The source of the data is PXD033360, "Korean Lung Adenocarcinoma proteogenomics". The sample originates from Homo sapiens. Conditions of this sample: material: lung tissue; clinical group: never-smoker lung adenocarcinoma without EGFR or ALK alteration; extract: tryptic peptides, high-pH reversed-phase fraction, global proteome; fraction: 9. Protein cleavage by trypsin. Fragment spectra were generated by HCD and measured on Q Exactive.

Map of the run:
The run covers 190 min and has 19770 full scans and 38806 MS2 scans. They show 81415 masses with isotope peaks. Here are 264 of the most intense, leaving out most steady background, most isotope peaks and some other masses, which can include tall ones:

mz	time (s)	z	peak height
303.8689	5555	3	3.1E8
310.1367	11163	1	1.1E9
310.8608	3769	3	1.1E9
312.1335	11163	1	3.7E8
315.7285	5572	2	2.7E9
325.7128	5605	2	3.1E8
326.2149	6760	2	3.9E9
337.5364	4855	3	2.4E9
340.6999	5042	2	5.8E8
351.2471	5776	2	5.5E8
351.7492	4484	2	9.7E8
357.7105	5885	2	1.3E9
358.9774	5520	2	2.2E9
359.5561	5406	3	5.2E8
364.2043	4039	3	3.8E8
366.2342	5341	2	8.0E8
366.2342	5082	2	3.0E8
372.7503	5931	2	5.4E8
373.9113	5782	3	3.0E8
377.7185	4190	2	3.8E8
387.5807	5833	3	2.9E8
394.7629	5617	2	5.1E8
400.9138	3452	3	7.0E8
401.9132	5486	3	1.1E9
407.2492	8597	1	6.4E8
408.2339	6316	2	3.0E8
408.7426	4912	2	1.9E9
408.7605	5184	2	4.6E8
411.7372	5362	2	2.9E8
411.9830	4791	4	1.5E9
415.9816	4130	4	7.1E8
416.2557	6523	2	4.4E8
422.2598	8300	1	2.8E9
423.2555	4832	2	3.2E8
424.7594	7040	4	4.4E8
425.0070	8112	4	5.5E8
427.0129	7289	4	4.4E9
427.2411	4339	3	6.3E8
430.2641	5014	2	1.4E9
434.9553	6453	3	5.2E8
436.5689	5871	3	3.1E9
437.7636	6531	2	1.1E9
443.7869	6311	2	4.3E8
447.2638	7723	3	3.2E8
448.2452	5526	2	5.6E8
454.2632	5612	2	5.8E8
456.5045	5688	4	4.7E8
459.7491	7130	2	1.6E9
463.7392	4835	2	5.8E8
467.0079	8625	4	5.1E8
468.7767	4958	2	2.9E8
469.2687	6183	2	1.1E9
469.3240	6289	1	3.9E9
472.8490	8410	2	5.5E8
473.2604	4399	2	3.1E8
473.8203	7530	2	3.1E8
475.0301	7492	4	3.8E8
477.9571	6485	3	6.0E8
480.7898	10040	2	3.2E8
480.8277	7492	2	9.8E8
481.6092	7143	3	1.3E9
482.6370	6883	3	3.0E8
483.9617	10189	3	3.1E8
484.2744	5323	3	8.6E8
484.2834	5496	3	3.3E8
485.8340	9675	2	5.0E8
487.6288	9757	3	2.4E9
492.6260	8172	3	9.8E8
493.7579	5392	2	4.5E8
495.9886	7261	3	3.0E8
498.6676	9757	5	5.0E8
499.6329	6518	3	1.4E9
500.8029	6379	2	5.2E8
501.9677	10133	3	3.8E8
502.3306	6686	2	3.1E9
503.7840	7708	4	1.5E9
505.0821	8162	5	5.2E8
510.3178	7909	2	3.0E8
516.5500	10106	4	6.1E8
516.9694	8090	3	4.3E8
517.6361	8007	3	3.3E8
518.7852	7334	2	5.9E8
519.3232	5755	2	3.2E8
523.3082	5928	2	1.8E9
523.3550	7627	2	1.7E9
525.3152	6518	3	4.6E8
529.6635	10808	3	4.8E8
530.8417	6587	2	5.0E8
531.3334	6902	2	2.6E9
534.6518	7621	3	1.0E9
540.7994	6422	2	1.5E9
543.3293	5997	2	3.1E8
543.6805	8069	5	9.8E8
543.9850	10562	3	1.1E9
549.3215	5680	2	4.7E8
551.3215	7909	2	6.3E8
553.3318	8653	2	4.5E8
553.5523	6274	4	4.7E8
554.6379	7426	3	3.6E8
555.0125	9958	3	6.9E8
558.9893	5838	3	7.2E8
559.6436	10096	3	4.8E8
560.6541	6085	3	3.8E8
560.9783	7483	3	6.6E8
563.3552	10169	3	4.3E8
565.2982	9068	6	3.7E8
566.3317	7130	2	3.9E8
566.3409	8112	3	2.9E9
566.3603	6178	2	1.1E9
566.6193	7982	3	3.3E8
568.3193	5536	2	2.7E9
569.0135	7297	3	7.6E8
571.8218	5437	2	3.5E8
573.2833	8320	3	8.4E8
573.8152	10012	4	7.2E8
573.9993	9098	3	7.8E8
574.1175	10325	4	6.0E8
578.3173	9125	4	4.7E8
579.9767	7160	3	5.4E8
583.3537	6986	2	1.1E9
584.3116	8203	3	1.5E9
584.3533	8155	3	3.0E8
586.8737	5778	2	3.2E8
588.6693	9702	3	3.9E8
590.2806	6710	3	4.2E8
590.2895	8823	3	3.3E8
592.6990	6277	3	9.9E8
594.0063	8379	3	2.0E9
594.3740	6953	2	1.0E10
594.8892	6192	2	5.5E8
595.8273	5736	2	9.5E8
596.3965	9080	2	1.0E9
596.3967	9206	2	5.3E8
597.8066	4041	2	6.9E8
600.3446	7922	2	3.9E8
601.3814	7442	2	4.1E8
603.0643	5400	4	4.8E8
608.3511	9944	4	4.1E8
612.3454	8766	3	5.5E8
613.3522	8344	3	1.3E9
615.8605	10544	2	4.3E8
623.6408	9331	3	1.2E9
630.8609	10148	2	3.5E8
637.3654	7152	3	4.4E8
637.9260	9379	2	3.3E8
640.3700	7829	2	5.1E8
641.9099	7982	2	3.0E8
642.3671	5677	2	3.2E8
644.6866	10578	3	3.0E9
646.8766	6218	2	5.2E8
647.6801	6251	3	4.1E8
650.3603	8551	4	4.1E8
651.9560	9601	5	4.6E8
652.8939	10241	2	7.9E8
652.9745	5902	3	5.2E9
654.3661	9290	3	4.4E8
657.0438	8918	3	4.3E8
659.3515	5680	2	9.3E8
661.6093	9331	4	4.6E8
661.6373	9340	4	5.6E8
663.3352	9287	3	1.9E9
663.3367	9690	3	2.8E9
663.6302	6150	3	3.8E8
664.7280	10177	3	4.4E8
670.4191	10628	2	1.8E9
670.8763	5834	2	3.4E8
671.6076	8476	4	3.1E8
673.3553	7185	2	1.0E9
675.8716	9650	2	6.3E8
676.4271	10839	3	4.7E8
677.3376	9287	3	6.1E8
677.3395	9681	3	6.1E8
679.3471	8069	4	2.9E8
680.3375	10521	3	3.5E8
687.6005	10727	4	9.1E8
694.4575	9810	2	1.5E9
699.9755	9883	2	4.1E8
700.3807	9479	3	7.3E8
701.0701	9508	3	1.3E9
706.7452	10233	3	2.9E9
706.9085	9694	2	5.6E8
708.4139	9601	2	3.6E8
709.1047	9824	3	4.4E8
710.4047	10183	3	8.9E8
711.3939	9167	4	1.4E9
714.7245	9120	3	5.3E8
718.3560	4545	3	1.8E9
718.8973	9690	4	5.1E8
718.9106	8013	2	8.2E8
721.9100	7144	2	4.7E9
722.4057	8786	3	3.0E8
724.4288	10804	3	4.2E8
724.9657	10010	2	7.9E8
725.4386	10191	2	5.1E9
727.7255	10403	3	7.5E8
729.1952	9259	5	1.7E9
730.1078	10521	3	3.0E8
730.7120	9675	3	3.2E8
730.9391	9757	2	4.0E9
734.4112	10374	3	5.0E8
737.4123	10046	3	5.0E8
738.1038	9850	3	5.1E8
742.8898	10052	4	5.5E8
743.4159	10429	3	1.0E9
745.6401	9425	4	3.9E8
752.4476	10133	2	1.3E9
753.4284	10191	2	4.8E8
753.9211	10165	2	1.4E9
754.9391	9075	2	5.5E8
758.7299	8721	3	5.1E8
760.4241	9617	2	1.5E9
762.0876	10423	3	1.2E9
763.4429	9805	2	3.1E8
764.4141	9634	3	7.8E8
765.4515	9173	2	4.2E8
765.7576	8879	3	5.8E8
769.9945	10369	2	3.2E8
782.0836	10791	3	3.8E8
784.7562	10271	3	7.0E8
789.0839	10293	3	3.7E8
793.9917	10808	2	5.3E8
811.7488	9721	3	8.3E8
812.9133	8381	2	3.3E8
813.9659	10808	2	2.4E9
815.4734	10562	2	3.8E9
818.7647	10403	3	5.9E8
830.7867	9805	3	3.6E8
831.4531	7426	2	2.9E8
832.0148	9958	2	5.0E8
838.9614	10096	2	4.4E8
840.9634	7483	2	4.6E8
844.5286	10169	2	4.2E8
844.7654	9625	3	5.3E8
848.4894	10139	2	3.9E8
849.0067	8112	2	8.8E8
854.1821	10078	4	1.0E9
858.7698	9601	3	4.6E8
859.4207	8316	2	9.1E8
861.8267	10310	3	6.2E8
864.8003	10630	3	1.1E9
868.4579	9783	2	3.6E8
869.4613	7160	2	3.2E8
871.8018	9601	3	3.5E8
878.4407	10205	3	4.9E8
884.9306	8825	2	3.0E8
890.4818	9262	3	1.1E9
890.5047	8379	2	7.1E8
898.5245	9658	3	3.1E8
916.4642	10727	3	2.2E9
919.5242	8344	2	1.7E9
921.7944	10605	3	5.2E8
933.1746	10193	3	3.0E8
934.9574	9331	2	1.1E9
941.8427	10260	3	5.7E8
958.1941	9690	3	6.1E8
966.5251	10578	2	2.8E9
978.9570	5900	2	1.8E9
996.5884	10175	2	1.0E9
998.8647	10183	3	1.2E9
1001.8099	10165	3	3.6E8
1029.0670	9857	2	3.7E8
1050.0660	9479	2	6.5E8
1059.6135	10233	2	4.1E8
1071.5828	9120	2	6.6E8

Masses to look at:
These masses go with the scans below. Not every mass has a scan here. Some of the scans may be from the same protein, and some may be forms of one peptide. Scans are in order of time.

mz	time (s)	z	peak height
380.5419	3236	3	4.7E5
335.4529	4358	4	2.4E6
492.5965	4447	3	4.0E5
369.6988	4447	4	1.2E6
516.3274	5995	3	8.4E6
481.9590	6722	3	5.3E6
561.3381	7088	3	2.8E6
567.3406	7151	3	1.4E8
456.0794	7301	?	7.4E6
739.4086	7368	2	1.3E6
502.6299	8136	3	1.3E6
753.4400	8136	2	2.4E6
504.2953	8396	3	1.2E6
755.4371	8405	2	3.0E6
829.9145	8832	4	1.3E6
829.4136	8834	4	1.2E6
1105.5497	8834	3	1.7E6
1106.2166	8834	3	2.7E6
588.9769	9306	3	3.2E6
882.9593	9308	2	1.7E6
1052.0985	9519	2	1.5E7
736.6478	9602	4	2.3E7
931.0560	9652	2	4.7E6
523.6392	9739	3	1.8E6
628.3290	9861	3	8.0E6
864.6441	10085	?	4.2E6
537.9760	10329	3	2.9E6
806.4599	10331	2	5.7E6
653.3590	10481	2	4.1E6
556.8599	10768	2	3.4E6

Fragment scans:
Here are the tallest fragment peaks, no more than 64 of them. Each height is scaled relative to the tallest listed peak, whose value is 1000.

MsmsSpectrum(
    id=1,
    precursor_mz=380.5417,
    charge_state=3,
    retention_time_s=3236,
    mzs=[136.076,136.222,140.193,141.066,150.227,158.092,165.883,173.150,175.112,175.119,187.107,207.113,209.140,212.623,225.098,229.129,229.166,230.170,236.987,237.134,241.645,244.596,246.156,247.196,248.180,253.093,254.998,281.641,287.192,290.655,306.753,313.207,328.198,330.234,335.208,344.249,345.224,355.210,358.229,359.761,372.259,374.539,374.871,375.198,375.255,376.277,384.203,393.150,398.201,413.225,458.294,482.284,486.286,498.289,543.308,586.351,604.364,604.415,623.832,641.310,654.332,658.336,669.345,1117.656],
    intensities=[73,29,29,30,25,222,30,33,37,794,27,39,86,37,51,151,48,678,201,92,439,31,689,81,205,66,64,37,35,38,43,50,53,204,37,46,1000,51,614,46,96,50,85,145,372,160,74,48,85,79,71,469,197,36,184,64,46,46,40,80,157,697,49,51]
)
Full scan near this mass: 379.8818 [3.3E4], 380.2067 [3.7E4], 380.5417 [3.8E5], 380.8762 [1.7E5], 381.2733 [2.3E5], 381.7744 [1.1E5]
Best match: [TMT6plex]-QQGDHVAR (0.99)
Protein: Calcium-binding and coiled-coil domain-containing protein 1 (CALCOCO1, Q9P1Z2)
Marked peaks:
175.119 y1
246.156 y2
345.224 y3
482.284 y4
241.645 y4²⁺
654.332 y6
358.229 b1
486.286 b2
543.308 b3
658.336 b4
398.201 b5²⁺
158.092 y1-NH3
229.129 y2-NH3
328.198 y3-NH3
641.310 b4-NH3
330.234 a1
458.294 a2
374.539 p-H2O³⁺
209.140 HV-CO internal
225.098 DH-CO internal
237.134 HV internal
253.093 DH internal
230.170 cleaved tag

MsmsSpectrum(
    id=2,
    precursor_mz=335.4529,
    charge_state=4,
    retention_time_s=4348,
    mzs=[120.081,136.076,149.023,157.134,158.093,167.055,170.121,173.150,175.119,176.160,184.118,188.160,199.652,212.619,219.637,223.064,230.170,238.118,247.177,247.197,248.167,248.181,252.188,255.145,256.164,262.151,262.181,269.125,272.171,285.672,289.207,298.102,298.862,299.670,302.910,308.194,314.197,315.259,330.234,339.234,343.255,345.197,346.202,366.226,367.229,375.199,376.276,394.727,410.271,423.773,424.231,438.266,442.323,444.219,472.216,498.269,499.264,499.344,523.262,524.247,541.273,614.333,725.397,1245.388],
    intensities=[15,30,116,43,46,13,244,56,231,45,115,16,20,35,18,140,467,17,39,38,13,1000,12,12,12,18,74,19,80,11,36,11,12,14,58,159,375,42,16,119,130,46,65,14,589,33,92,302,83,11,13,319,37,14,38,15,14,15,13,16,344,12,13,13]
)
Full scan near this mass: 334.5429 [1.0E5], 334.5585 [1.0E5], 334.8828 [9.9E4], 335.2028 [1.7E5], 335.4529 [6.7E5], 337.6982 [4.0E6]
Best match: no peptide assigned

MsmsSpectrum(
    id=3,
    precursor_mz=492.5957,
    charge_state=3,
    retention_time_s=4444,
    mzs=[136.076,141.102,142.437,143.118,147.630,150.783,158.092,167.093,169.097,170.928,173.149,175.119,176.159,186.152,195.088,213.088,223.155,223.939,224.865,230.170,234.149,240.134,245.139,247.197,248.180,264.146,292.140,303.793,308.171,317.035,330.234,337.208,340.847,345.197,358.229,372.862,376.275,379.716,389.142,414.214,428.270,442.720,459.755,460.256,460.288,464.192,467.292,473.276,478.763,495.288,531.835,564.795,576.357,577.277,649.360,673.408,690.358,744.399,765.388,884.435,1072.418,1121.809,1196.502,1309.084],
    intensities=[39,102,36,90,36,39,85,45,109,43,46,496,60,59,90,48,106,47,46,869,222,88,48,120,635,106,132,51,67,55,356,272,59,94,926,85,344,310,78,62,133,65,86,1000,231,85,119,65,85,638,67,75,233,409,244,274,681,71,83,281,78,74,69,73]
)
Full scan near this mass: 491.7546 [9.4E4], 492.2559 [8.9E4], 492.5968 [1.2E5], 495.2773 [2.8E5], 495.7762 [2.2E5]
Best match: [TMT6plex]-QHPGHLLC[Carbamidomethyl]ER (0.99)
Protein: Spatacsin (SPG11, Q96JI7)
Marked peaks:
175.119 y1
464.192 y3
577.277 y4
690.358 y5
414.214 y6²⁺
884.435 y7
442.720 y7²⁺
358.229 b1
495.288 b2
649.360 b4
158.092 y1-NH3
330.234 a1
467.292 a2
292.140 HPG internal
308.171 GHL internal
230.170 cleaved tag

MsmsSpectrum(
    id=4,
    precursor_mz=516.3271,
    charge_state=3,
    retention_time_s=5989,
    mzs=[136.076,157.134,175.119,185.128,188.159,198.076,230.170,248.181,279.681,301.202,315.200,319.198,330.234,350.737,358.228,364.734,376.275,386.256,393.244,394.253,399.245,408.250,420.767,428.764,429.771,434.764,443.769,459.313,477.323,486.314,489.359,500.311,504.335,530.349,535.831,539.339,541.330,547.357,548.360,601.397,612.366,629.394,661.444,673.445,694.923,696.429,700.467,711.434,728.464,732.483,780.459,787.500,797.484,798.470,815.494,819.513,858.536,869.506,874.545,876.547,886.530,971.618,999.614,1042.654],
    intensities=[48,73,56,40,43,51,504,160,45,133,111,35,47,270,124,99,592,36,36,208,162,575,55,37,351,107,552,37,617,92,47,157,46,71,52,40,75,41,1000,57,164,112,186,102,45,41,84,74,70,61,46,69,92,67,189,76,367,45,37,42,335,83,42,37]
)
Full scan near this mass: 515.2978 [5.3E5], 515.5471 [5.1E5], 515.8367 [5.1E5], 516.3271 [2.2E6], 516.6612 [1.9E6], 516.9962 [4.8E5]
Best match: [TMT6plex]-RTAAVSAIATK[TMT6plex] (0.99)
Protein: Ketimine reductase mu-crystallin (CRYM, Q14894)
Marked peaks:
376.275 y1
477.323 y2
548.360 y3
661.444 y4
732.483 y5
819.513 y6
279.681 b3²⁺
629.394 b4
315.200 b4²⁺
728.464 b5
364.734 b5²⁺
815.494 b6
408.250 b6²⁺
886.530 b7
443.769 b7²⁺
999.614 b8
500.311 b8²⁺
535.831 b9²⁺
459.313 y2-H2O
530.349 y3-H2O
358.228 y5-NH3²⁺
1042.654 y9-H2O
541.330 b3-NH3
612.366 b4-NH3
711.434 b5-NH3
797.484 b6-H2O
798.470 b6-NH3
399.245 b6-H2O²⁺
869.506 b7-NH3
434.764 b7-H2O²⁺
601.397 a4
700.467 a5
787.500 a6
858.536 a7
971.618 a8
157.134 AI-CO internal
185.128 AI internal
230.170 cleaved tag

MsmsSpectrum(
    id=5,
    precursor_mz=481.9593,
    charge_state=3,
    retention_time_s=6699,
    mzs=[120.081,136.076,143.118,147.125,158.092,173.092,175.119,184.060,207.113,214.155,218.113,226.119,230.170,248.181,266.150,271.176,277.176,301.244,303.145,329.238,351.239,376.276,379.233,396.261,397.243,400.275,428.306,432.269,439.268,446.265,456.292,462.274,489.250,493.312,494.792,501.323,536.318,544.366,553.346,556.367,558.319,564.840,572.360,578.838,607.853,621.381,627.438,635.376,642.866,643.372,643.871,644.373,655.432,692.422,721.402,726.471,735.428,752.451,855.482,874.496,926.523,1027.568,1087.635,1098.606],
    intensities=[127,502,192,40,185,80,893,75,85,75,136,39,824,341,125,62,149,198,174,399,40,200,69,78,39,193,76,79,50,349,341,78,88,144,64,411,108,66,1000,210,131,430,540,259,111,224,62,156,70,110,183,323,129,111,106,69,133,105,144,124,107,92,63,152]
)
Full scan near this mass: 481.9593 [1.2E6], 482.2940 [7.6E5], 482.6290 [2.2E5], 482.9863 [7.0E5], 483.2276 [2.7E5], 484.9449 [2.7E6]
Best match: [TMT6plex]-VATAYRPPALR (0.99)
Protein: Eukaryotic translation initiation factor 2A (EIF2A, Q9BY44)
Marked peaks:
175.119 y1
456.292 y4
553.346 y5
277.176 y5²⁺
558.319 y10²⁺
329.238 b1
400.275 b2
501.323 b3
572.360 b4
735.428 b5
446.265 b6²⁺
494.792 b7²⁺
578.838 b9²⁺
635.376 b10²⁺
158.092 y1-NH3
271.176 y2-NH3
439.268 y4-NH3
536.318 y5-NH3
692.422 y6-NH3
855.482 y7-NH3
926.523 y8-NH3
1027.568 y9-NH3
1098.606 y10-NH3
874.496 b6-NH3
301.244 a1
544.366 a4
173.092 AT internal
266.150 PPA internal
379.233 PPAL internal
136.076 Y immonium
230.170 cleaved tag

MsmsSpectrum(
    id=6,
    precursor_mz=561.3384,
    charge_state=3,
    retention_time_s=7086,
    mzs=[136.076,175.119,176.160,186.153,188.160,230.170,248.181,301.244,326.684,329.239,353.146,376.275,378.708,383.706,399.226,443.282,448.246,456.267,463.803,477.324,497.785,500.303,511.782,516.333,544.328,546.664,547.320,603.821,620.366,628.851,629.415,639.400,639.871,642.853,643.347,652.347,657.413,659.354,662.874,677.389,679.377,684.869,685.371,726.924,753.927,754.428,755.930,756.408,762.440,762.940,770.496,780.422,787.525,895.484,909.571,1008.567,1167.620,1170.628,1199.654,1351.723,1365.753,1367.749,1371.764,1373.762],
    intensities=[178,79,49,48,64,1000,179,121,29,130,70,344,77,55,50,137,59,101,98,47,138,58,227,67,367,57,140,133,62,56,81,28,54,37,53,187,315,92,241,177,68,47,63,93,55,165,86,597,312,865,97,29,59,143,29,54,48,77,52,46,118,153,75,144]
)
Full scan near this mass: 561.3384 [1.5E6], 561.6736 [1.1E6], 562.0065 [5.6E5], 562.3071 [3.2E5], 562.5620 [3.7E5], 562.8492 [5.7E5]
Best match: [TMT6plex]-VNTLIRPDGE[Dehydrated]K[TMT6plex] (0.45); alternatively [TMT6plex]-VNTLIRPD[Dehydrated]GEK[TMT6plex] (0.40)
The doubt is over which residue is modified.
Protein: Large ribosomal subunit protein uL23 (RPL23A, P62750)
Marked peaks (best match):
376.275 y1
659.354 y4
756.408 y5
378.708 y5²⁺
620.366 y9²⁺
677.389 y10²⁺
329.239 b1
443.282 b2
544.328 b3
657.413 b4
770.496 b5
463.803 b6²⁺
895.484 y6-NH3
448.246 y6-NH3²⁺
1008.567 y7-NH3
639.400 b4-H2O
909.571 b6-NH3
301.244 a1
516.333 a3
629.415 a4
230.170 cleaved tag

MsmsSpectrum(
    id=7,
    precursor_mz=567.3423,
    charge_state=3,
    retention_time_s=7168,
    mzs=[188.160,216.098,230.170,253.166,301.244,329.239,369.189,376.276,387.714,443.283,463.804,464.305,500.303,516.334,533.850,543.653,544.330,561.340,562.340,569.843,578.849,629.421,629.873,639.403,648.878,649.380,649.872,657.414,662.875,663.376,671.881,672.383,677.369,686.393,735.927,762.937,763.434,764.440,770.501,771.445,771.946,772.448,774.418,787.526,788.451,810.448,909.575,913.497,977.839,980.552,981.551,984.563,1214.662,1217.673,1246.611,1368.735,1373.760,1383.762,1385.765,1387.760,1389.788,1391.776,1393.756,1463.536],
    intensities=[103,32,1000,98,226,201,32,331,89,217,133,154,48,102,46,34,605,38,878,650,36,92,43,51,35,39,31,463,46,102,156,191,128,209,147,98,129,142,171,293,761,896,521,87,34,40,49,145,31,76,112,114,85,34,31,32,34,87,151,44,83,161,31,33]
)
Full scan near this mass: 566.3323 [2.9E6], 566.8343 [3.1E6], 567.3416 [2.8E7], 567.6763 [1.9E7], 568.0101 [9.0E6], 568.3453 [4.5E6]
Best match: [TMT6plex]-VNTLIRPDGEK[TMT6plex] (0.99)
Protein: Large ribosomal subunit protein uL23 (RPL23A, P62750)
Marked peaks:
376.276 y1
253.166 y2²⁺
562.340 y3
677.369 y4
774.418 y5
387.714 y5²⁺
578.849 y8²⁺
686.393 y10²⁺
329.239 b1
443.283 b2
544.330 b3
657.414 b4
770.501 b5
463.804 b6²⁺
569.843 b8²⁺
662.875 b10²⁺
913.497 y6-NH3
639.403 b4-H2O
909.575 b6-NH3
301.244 a1
516.334 a3
629.421 a4
561.340 p-H2O³⁺
216.098 NT internal
369.189 RPD internal
230.170 cleaved tag
464.305 b6²⁺+i

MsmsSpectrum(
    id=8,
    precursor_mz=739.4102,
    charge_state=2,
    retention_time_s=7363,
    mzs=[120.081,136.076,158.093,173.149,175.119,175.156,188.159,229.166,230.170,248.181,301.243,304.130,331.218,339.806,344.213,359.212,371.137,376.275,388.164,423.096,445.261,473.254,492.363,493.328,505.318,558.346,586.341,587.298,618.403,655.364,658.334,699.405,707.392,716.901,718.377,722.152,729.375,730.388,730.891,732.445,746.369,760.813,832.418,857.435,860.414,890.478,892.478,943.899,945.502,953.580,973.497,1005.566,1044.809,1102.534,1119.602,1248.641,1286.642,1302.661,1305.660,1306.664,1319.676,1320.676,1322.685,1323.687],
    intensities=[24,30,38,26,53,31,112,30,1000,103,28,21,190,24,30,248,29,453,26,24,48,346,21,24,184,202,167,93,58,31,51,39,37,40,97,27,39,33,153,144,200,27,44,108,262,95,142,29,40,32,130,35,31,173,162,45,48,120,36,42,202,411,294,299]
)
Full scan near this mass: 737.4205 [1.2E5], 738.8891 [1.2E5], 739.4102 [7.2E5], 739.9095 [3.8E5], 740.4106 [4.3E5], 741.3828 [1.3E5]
Best match: [TMT6plex]-ENLC[Carbamidomethyl]NLEK[TMT6plex] (0.99)
Protein: Pleckstrin homology-like domain family B member 2 (PHLDB2, Q86SQ0)
Marked peaks:
376.275 y1
505.318 y2
618.403 y3
732.445 y4
892.478 y5
1005.566 y6
1119.602 y7
359.212 b1
473.254 b2
586.341 b3
746.369 b4
860.414 b5
973.497 b6
1102.534 b7
331.218 a1
445.261 a2
558.346 a3
718.377 a4
832.418 a5
945.502 a6
730.891 p-NH3²⁺
388.164 NLC[Carbamidomethyl] internal
230.170 cleaved tag
Likely interfering peptide: [TMT6plex]-NQDAAQQFLGR/2 at m/z 738.89, with y1 175.119, b3 587.298, b4 658.334, b5 729.375, b6 857.435, y8 890.478, b10 1302.661

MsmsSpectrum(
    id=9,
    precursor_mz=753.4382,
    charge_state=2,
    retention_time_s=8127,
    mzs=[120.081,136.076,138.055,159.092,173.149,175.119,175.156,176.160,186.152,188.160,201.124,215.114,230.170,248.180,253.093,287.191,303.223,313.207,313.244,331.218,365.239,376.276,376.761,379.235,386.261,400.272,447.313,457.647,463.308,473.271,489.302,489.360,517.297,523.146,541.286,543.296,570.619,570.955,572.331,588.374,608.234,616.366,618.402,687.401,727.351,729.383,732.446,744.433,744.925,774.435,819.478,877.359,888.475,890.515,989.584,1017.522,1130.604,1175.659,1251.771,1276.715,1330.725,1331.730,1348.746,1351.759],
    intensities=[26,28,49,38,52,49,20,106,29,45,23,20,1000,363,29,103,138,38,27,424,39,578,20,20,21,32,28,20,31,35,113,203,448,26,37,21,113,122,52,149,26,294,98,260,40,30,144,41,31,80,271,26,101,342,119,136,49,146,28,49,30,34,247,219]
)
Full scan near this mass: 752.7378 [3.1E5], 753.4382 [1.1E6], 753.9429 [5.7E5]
Best match: [TMT6plex]-TWVASNEIK[TMT6plex] (0.99)
Protein: CCR4-NOT transcription complex subunit 3 (CNOT3, O75175)
Marked peaks:
376.276 y1
489.360 y2
618.402 y3
732.446 y4
819.478 y5
890.515 y6
989.584 y7
1175.659 y8
331.218 b1
517.297 b2
616.366 b3
687.401 b4
774.435 b5
888.475 b6
1017.522 b7
1130.604 b8
303.223 a1
489.302 a2
588.374 a3
744.433 p-H2O²⁺
744.925 p-NH3²⁺
159.092 W immonium
230.170 cleaved tag

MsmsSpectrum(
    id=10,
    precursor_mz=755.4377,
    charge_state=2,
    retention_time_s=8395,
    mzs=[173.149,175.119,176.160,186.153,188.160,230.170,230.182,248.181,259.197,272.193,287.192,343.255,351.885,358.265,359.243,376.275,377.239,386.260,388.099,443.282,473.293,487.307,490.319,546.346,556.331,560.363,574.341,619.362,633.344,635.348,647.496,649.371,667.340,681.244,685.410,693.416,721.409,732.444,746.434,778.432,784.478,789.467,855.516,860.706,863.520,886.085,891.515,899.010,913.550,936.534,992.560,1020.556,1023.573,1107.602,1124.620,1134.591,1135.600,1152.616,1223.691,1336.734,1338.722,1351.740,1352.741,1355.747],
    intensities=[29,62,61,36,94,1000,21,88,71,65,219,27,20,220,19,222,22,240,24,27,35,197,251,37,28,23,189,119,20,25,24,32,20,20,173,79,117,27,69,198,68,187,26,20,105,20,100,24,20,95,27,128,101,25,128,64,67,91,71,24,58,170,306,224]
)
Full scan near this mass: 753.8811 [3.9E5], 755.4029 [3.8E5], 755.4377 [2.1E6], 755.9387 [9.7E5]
Best match: [TMT6plex]-GVTSFGLENK[TMT6plex] (0.99)
Protein: Granzyme A (GZMA, P12544)
Marked peaks:
376.275 y1
490.319 y2
619.362 y3
732.444 y4
789.467 y5
936.534 y6
1023.573 y7
1124.620 y8
1223.691 y9
287.192 b1
386.260 b2
487.307 b3
574.341 b4
721.409 b5
778.432 b6
891.515 b7
1020.556 b8
1134.591 b9
473.293 y2-NH3
556.331 b4-H2O
259.197 a1
358.265 a2
546.346 a4
693.416 a5
863.520 a7
992.560 a8
746.434 p-H2O²⁺
230.170 cleaved tag
1135.600 b9+i

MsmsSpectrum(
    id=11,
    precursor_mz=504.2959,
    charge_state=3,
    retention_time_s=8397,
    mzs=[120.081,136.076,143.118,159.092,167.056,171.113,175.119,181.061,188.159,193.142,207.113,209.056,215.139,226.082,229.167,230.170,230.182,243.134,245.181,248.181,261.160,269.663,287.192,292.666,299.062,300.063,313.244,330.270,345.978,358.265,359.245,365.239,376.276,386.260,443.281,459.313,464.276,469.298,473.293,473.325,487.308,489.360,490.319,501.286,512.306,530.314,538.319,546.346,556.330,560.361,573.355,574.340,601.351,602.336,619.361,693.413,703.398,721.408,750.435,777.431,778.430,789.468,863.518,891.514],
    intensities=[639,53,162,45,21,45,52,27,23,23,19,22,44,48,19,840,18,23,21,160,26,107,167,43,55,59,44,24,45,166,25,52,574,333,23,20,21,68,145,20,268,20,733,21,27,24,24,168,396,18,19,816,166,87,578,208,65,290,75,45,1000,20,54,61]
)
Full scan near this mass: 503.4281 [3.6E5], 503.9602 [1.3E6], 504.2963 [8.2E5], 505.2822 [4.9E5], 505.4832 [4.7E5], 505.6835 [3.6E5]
Best match: [TMT6plex]-GVTSFGLENK[TMT6plex] selected as M+1 (0.99)
Protein: Granzyme A (GZMA, P12544)
Marked peaks:
376.276 y1
490.319 y2
619.361 y3
789.468 y5
287.192 b1
386.260 b2
487.308 b3
574.340 b4
721.408 b5
778.430 b6
891.514 b7
359.245 y1-NH3
473.293 y2-NH3
601.351 y3-H2O
602.336 y3-NH3
469.298 b3-H2O
556.330 b4-H2O
703.398 b5-H2O
358.265 a2
459.313 a3
546.346 a4
693.413 a5
750.435 a6
863.518 a7
143.118 GL-CO internal
171.113 GL internal
215.139 LE-CO internal
243.134 LE internal
120.081 F immonium
230.170 cleaved tag

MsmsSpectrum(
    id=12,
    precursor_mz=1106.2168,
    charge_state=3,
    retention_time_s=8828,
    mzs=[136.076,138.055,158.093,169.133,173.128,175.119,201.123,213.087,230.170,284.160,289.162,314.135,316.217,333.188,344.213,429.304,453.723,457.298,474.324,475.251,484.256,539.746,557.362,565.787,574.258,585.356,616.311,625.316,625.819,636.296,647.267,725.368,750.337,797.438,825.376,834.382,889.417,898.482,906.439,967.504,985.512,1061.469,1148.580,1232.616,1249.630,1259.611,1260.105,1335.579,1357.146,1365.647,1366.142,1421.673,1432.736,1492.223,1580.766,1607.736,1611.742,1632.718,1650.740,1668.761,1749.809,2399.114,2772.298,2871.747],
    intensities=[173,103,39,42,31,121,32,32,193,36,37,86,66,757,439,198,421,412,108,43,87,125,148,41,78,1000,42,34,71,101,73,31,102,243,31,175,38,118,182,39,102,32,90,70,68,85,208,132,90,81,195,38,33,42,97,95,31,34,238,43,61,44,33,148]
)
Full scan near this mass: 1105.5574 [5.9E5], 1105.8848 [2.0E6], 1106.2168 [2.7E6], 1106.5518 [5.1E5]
Best match: [TMT6plex]-NLQPDTSYTVTVVPVYTEGDGGRTSDTGR selected as M+2 (0.99)
Protein: Collagen alpha-1(XII) chain (COL12A1, Q99715)
Marked peaks:
175.119 y1
333.188 y3
636.296 y6
906.439 y9
453.723 y9²⁺
539.746 y11²⁺
834.382 y16²⁺
1259.611 y24²⁺
1365.647 y26²⁺
344.213 b1
457.298 b2
585.356 b3
797.438 b5
898.482 b6
985.512 b7
1148.580 b8
1249.630 b9
158.093 y1-NH3
889.417 y9-NH3
1061.469 y11-NH3
1650.740 y16-NH3
825.376 y16-H2O²⁺
1749.809 y17-NH3
967.504 b7-H2O
316.217 a1
429.304 a2
557.362 a3
173.128 TV-CO internal
201.123 TV internal
213.087 PD internal
314.135 PDT internal
136.076 Y immonium
230.170 cleaved tag
1260.105 y24²⁺+i
1366.142 y26²⁺+i

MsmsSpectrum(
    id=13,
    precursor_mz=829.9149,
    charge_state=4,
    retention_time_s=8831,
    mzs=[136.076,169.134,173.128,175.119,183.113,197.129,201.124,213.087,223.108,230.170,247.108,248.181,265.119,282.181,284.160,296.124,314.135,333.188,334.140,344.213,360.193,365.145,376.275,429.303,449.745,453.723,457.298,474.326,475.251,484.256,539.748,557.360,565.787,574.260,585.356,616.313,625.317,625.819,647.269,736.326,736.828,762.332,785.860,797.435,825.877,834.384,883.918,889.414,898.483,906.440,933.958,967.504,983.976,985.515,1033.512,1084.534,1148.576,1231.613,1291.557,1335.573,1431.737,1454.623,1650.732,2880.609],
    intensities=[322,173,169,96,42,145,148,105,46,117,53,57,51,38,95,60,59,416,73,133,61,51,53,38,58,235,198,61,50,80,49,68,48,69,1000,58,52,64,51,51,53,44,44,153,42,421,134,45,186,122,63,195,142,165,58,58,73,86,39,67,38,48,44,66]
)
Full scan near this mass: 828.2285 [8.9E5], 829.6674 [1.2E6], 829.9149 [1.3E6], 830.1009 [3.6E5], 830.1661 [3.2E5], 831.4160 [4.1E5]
Best match: [TMT6plex]-NLQPDTSYTVTVVPVYTEGDGGRTSDTGR selected as M+2 (0.99)
Protein: Collagen alpha-1(XII) chain (COL12A1, Q99715)
Marked peaks:
175.119 y1
333.188 y3
906.440 y9
453.723 y9²⁺
539.748 y11²⁺
736.326 y14²⁺
785.860 y15²⁺
834.384 y16²⁺
883.918 y17²⁺
983.976 y19²⁺
1033.512 y20²⁺
344.213 b1
457.298 b2
585.356 b3
797.435 b5
898.483 b6
985.515 b7
1148.576 b8
889.414 y9-NH3
1291.557 y13-NH3
1454.623 y14-NH3
1650.732 y16-NH3
825.877 y16-NH3²⁺
967.504 b7-H2O
1231.613 b9-H2O
1431.737 b11-H2O
429.303 a2
557.360 a3
169.134 VP-CO internal
173.128 TV-CO internal
183.113 TV-H2O internal
197.129 VP internal
201.124 TV internal
213.087 PD internal
247.108 YT-H2O internal
265.119 YT internal
296.124 PDT-H2O internal
314.135 PDT internal
360.193 PVY internal
136.076 Y immonium
230.170 cleaved tag
736.828 y14²⁺+i

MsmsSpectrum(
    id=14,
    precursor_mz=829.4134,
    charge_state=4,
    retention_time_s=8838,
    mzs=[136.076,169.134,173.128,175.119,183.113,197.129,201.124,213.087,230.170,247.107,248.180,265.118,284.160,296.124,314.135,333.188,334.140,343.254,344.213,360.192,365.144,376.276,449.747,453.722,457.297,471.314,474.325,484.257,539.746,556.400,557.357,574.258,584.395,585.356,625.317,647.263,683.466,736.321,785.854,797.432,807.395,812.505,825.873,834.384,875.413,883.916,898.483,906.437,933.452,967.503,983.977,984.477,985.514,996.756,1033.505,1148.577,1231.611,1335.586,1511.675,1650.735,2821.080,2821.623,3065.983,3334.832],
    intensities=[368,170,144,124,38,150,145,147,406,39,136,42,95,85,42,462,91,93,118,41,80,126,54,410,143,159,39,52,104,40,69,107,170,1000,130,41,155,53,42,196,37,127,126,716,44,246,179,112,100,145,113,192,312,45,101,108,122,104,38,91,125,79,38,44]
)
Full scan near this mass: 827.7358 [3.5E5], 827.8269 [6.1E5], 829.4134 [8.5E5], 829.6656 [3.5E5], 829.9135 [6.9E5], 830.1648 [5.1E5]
Best match: [TMT6plex]-NLQPDTSYTVTVVPVYTEGDGGRTSDTGR (0.99)
Protein: Collagen alpha-1(XII) chain (COL12A1, Q99715)
Marked peaks:
175.119 y1
333.188 y3
906.437 y9
453.722 y9²⁺
539.746 y11²⁺
736.321 y14²⁺
785.854 y15²⁺
834.384 y16²⁺
883.916 y17²⁺
933.452 y18²⁺
983.977 y19²⁺
1033.505 y20²⁺
344.213 b1
457.297 b2
585.356 b3
797.432 b5
898.483 b6
985.514 b7
1148.577 b8
1650.735 y16-NH3
825.873 y16-NH3²⁺
967.503 b7-H2O
1231.611 b9-H2O
557.357 a3
169.134 VP-CO internal
173.128 TV-CO internal
183.113 TV-H2O internal
197.129 VP internal
201.124 TV internal
213.087 PD internal
247.107 YT-H2O internal
265.118 YT internal
296.124 PDT-H2O internal
314.135 PDT internal
360.192 PVY internal
136.076 Y immonium
230.170 cleaved tag
984.477 y19²⁺+i

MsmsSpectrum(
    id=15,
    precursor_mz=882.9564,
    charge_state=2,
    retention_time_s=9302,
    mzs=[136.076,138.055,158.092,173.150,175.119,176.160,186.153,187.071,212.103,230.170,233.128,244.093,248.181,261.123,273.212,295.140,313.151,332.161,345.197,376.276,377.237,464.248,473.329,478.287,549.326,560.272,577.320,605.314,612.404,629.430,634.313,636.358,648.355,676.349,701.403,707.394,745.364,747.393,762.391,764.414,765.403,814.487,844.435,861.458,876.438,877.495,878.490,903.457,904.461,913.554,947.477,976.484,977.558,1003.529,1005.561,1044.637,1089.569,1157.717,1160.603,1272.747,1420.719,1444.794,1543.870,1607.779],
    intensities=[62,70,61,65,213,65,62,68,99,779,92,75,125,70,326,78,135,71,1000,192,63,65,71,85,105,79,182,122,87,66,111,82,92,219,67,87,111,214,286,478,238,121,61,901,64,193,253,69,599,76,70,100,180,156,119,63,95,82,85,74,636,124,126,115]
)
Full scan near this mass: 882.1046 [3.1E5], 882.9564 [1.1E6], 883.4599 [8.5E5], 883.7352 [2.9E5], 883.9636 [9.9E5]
Best match: [TMT6plex]-DPYALDVPNTAFGR (0.99)
Protein: Melanoma inhibitory activity protein 2 (MIA2, Q96PC5)
Marked peaks:
175.119 y1
762.391 y7
861.458 y8
976.484 y9
1089.569 y10
1160.603 y11
1420.719 y13
345.197 b1
605.314 b3
676.349 b4
904.461 b6
1003.529 b7
158.092 y1-NH3
745.364 y7-NH3
844.435 y8-NH3
577.320 a3
648.355 a4
212.103 PN internal
233.128 PY-CO internal
261.123 PY internal
295.140 PNT-H2O internal
313.151 PNT internal
332.161 PYA internal
560.272 PYALD internal
136.076 Y immonium
230.170 cleaved tag
Likely interfering peptide: [TMT6plex]-M[Oxidation]TVSTLVLGEGATEAEISM[Oxidation]TSTR/3 at m/z 882.44, with y4 464.248, b5 765.403, b6 878.490, b7 977.558

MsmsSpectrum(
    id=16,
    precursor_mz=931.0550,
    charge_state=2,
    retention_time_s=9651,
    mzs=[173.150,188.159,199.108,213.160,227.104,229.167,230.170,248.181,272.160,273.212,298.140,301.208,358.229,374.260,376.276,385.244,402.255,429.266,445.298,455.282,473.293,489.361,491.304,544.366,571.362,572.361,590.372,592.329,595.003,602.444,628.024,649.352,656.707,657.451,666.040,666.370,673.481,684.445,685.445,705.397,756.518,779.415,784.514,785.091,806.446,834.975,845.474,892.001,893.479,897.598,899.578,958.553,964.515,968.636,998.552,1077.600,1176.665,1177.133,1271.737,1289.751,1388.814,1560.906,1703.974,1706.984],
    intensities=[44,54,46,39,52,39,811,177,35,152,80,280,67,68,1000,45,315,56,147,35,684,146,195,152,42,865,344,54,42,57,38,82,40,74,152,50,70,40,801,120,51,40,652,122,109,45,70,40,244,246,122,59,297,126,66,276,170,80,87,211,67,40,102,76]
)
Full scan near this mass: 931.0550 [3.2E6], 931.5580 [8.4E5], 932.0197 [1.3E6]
Best match: [TMT6plex]-ATAVLVIASTDVDK[TMT6plex] (0.99)
Protein: Eukaryotic translation initiation factor 2A (EIF2A, Q9BY44)
Marked peaks:
376.276 y1
491.304 y2
590.372 y3
705.397 y4
806.446 y5
893.479 y6
964.515 y7
1077.600 y8
1176.665 y9
1289.751 y10
1388.814 y11
1560.906 y13
301.208 b1
402.255 b2
473.293 b3
572.361 b4
685.445 b5
784.514 b6
897.598 b7
968.636 b8
1271.737 b11
455.282 b3-H2O
273.212 a1
374.260 a2
445.298 a3
544.366 a4
657.451 a5
756.518 a6
213.160 VL internal
272.160 TAV internal
385.244 TAVL internal
230.170 cleaved tag

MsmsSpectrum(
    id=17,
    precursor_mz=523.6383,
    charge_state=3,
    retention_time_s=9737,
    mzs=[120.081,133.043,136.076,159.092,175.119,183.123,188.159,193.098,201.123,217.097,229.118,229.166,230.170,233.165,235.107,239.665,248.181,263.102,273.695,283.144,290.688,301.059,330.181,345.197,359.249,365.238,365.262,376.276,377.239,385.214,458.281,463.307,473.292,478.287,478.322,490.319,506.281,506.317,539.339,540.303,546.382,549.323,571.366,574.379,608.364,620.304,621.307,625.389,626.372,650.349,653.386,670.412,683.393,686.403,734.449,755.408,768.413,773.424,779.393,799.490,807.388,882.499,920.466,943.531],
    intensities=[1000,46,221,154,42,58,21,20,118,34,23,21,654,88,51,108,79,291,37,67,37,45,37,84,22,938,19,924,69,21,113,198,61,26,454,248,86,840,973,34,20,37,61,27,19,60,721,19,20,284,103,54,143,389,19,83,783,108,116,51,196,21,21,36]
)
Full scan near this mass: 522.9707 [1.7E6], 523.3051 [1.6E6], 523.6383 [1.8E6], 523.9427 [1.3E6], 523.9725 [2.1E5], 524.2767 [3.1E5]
Best match: [TMT6plex]-DILDSLGYSK[TMT6plex] (0.99)
Protein: Epoxide hydrolase 4 (EPHX4, Q8IUS5)
Marked peaks:
376.276 y1
463.307 y2
626.372 y3
683.393 y4
345.197 b1
458.281 b2
571.366 b3
773.424 b5
943.531 b7
359.249 y1-NH3
608.364 y3-H2O
755.408 b5-H2O
136.076 Y immonium
230.170 cleaved tag

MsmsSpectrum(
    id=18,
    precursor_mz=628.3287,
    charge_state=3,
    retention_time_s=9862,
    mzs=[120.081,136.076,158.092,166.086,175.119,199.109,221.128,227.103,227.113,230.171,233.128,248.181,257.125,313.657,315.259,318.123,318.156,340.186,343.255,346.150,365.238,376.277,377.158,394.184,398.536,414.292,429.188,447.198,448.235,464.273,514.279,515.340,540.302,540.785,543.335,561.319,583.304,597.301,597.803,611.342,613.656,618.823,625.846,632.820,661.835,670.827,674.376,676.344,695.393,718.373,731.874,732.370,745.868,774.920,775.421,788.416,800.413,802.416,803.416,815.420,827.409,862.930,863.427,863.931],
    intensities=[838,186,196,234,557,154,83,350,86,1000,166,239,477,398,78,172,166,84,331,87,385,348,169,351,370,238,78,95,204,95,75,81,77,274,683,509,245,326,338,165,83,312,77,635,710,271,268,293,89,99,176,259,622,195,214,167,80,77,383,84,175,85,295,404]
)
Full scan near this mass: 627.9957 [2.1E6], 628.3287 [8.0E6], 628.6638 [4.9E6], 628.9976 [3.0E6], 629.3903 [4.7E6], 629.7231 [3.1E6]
Best match: [TMT6plex]-LAEMETFRDILC[Carbamidomethyl]R (0.99)
Protein: Ceramide transfer protein (CERT1, Q9Y5P4)
Marked peaks:
175.119 y1
448.235 y3
561.319 y4
676.344 y5
540.785 y8²⁺
670.827 y10²⁺
343.255 b1
414.292 b2
543.335 b3
674.376 b4
803.416 b5
661.835 b9²⁺
718.373 b10²⁺
774.920 b11²⁺
158.092 y1-NH3
318.123 y2-NH3
815.420 y6-NH3
315.259 a1
515.340 a3
775.421 a5
120.081 F immonium
230.171 cleaved tag

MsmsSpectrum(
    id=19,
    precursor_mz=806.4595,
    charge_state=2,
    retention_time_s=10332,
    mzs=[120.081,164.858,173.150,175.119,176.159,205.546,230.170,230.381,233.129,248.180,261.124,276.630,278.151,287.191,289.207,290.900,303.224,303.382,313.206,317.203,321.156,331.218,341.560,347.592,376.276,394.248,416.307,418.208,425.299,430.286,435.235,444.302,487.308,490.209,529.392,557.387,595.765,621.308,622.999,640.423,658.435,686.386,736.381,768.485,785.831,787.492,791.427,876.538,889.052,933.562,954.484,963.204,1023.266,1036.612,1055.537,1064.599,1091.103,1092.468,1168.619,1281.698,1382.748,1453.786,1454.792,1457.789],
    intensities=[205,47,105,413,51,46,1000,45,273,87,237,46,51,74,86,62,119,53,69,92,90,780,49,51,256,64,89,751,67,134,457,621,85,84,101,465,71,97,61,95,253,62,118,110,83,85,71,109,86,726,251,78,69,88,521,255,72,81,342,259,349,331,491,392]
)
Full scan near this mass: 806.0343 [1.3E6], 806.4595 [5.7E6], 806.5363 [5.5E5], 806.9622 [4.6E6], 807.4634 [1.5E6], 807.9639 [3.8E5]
Best match: [TMT6plex]-TLITFAGMIPYR (0.99)
Protein: Nuclear pore complex protein Nup93 (NUP93, Q8N1F7)
Marked peaks:
175.119 y1
435.235 y3
736.381 y6
954.484 y8
1055.537 y9
1168.619 y10
1281.698 y11
331.218 b1
444.302 b2
557.387 b3
658.435 b4
876.538 b6
933.562 b7
1064.599 b8
321.156 y2-NH3
418.208 y3-NH3
640.423 b4-H2O
787.492 b5-H2O
303.224 a1
416.307 a2
529.392 a3
1036.612 a8
233.129 PY-CO internal
261.124 PY internal
120.081 F immonium
230.170 cleaved tag

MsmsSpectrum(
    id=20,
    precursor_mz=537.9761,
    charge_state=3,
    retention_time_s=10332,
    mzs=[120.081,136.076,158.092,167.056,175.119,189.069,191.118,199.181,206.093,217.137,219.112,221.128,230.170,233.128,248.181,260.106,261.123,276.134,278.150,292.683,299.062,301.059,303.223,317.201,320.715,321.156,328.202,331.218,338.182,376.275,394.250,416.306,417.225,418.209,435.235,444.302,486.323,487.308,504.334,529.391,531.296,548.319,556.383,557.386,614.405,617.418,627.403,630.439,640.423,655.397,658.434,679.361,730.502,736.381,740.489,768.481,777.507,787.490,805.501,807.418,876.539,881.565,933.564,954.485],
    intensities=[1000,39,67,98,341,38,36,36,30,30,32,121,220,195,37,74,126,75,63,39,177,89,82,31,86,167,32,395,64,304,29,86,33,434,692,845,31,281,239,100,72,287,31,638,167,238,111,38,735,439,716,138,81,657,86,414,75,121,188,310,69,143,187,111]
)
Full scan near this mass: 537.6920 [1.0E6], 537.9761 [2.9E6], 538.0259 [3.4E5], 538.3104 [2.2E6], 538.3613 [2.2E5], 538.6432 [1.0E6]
The same neutral mass as scan 19, in a different charge state and at about the same time. Recurring here: that scan's b3, b4, b6, b7, y1, y3, y6 and y8.
Best match: [TMT6plex]-TLITFAGMIPYR (0.99)
Protein: Nuclear pore complex protein Nup93 (NUP93, Q8N1F7)
Marked peaks:
175.119 y1
338.182 y2
435.235 y3
548.319 y4
679.361 y5
736.381 y6
807.418 y7
954.485 y8
331.218 b1
444.302 b2
557.386 b3
658.434 b4
805.501 b5
876.539 b6
933.564 b7
158.092 y1-NH3
321.156 y2-NH3
417.225 y3-H2O
418.209 y3-NH3
531.296 y4-NH3
640.423 b4-H2O
787.490 b5-H2O
303.223 a1
416.306 a2
529.391 a3
630.439 a4
777.507 a5
189.069 GM internal
191.118 FA-CO internal
219.112 FA internal
233.128 PY-CO internal
260.106 AGM internal
261.123 PY internal
276.134 FAG internal
120.081 F immonium
136.076 Y immonium
230.170 cleaved tag
Likely interfering peptide: [TMT6plex]-SLGPALLLLQK[TMT6plex]/3 at m/z 537.69, with y1 376.275, b3 487.308, y2 504.334, y3 617.418, b5 655.397, y4 730.502, b6 768.481, b7 881.565

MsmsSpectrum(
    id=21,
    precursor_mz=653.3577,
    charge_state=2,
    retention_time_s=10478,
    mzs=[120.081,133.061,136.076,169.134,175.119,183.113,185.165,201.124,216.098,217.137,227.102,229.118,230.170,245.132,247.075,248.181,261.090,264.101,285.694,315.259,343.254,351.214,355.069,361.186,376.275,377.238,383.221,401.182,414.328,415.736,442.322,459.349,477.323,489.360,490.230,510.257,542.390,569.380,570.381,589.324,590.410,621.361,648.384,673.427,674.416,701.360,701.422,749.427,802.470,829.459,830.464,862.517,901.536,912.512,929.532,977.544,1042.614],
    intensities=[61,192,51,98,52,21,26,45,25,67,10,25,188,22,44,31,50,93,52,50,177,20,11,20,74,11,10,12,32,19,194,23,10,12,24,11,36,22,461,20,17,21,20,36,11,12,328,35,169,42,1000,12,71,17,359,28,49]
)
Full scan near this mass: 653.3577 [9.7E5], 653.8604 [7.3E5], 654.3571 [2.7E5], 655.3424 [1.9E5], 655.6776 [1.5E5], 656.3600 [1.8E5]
Best match: [TMT6plex]-LVQMEVLMN (0.99)
Protein: Nuclear pore complex protein Nup93 (NUP93, Q8N1F7)
Marked peaks:
133.061 y1
264.101 y2
343.254 b1
442.322 b2
570.381 b3
701.422 b4
830.464 b5
929.532 b6
1042.614 b7
247.075 y2-NH3
912.512 b6-NH3
315.259 a1
414.328 a2
542.390 a3
673.427 a4
802.470 a5
901.536 a6
201.124 EV-CO internal
217.137 LM-CO internal
229.118 EV internal
245.132 LM internal
261.090 ME internal
230.170 cleaved tag

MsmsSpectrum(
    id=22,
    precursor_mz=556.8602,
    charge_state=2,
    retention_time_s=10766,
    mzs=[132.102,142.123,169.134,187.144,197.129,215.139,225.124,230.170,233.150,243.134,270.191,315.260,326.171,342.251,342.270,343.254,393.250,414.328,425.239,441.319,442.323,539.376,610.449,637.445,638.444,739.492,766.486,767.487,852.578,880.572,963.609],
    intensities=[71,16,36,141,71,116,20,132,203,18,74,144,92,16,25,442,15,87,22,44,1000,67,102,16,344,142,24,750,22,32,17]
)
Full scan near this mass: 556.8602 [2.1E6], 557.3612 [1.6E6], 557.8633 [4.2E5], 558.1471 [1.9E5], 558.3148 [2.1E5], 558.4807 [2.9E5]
Best match: [TMT6plex]-IVPVEITI (0.99)
Protein: UMP-CMP kinase (CMPK1, P30085)
Marked peaks:
132.102 y1
233.150 y2
343.254 b1
442.323 b2
539.376 b3
638.444 b4
767.487 b5
880.572 b6
215.139 y2-H2O
963.609 b7-H2O
315.260 a1
414.328 a2
610.449 a4
739.492 a5
852.578 a6
169.134 VP-CO internal
197.129 VP internal
225.124 EI-H2O internal
243.134 EI internal
326.171 PVE internal
425.239 VPVE internal
230.170 cleaved tag

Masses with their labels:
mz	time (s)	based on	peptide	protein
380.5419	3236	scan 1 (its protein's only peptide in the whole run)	[TMT6plex]-QQGDHVAR	CALCOCO1 (rests on one peptide)
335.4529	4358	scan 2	unknown	-
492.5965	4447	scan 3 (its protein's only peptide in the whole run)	[TMT6plex]-QHPGHLLC[Carbamidomethyl]ER	SPG11 (rests on one peptide)
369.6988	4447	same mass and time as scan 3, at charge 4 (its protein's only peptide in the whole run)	[TMT6plex]-QHPGHLLC[Carbamidomethyl]ER	SPG11 (rests on one peptide)
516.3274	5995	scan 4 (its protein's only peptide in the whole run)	[TMT6plex]-RTAAVSAIATK[TMT6plex]	CRYM (rests on one peptide)
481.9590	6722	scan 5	[TMT6plex]-VATAYRPPALR	EIF2A
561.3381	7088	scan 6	[TMT6plex]-VNTLIRPDGE[Dehydrated]K[TMT6plex] (site uncertain)	RPL23A
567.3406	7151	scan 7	[TMT6plex]-VNTLIRPDGEK[TMT6plex]	RPL23A
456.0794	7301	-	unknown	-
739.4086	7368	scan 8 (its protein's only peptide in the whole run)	[TMT6plex]-ENLC[Carbamidomethyl]NLEK[TMT6plex]	PHLDB2 (rests on one peptide)
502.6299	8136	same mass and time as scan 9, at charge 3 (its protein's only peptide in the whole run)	[TMT6plex]-TWVASNEIK[TMT6plex]	CNOT3 (rests on one peptide)
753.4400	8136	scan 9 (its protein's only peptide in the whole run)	[TMT6plex]-TWVASNEIK[TMT6plex]	CNOT3 (rests on one peptide)
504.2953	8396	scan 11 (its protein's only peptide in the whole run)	[TMT6plex]-GVTSFGLENK[TMT6plex] selected as M+1	GZMA (rests on one peptide)
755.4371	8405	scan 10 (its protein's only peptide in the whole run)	[TMT6plex]-GVTSFGLENK[TMT6plex]	GZMA (rests on one peptide)
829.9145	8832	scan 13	[TMT6plex]-NLQPDTSYTVTVVPVYTEGDGGRTSDTGR selected as M+2	COL12A1
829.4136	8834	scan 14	[TMT6plex]-NLQPDTSYTVTVVPVYTEGDGGRTSDTGR	COL12A1
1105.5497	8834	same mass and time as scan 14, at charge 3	[TMT6plex]-NLQPDTSYTVTVVPVYTEGDGGRTSDTGR	COL12A1
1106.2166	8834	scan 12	[TMT6plex]-NLQPDTSYTVTVVPVYTEGDGGRTSDTGR selected as M+2	COL12A1
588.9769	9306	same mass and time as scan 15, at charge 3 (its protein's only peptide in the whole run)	[TMT6plex]-DPYALDVPNTAFGR	MIA2 (rests on one peptide)
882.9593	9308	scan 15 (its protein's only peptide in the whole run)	[TMT6plex]-DPYALDVPNTAFGR	MIA2 (rests on one peptide)
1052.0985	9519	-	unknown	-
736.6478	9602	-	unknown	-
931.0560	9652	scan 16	[TMT6plex]-ATAVLVIASTDVDK[TMT6plex]	EIF2A
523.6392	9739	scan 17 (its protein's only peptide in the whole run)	[TMT6plex]-DILDSLGYSK[TMT6plex]	EPHX4 (rests on one peptide)
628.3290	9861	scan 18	[TMT6plex]-LAEMETFRDILC[Carbamidomethyl]R	CERT1
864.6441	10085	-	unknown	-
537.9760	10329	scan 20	[TMT6plex]-TLITFAGMIPYR	NUP93
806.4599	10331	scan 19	[TMT6plex]-TLITFAGMIPYR	NUP93
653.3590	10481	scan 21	[TMT6plex]-LVQMEVLMN	NUP93
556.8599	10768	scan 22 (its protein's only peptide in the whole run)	[TMT6plex]-IVPVEITI	CMPK1 (rests on one peptide)

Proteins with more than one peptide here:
- Scans 5 and 16: 2 peptides of Eukaryotic translation initiation factor 2A (EIF2A, Q9BY44). These scans cover residues 232-245 and 442-452 of its 585 residues.
- Scans 19, 20 and 21: 2 peptides of Nuclear pore complex protein Nup93 (NUP93, Q8N1F7). These scans cover residues 791-802 and 811-819 of its 819 residues.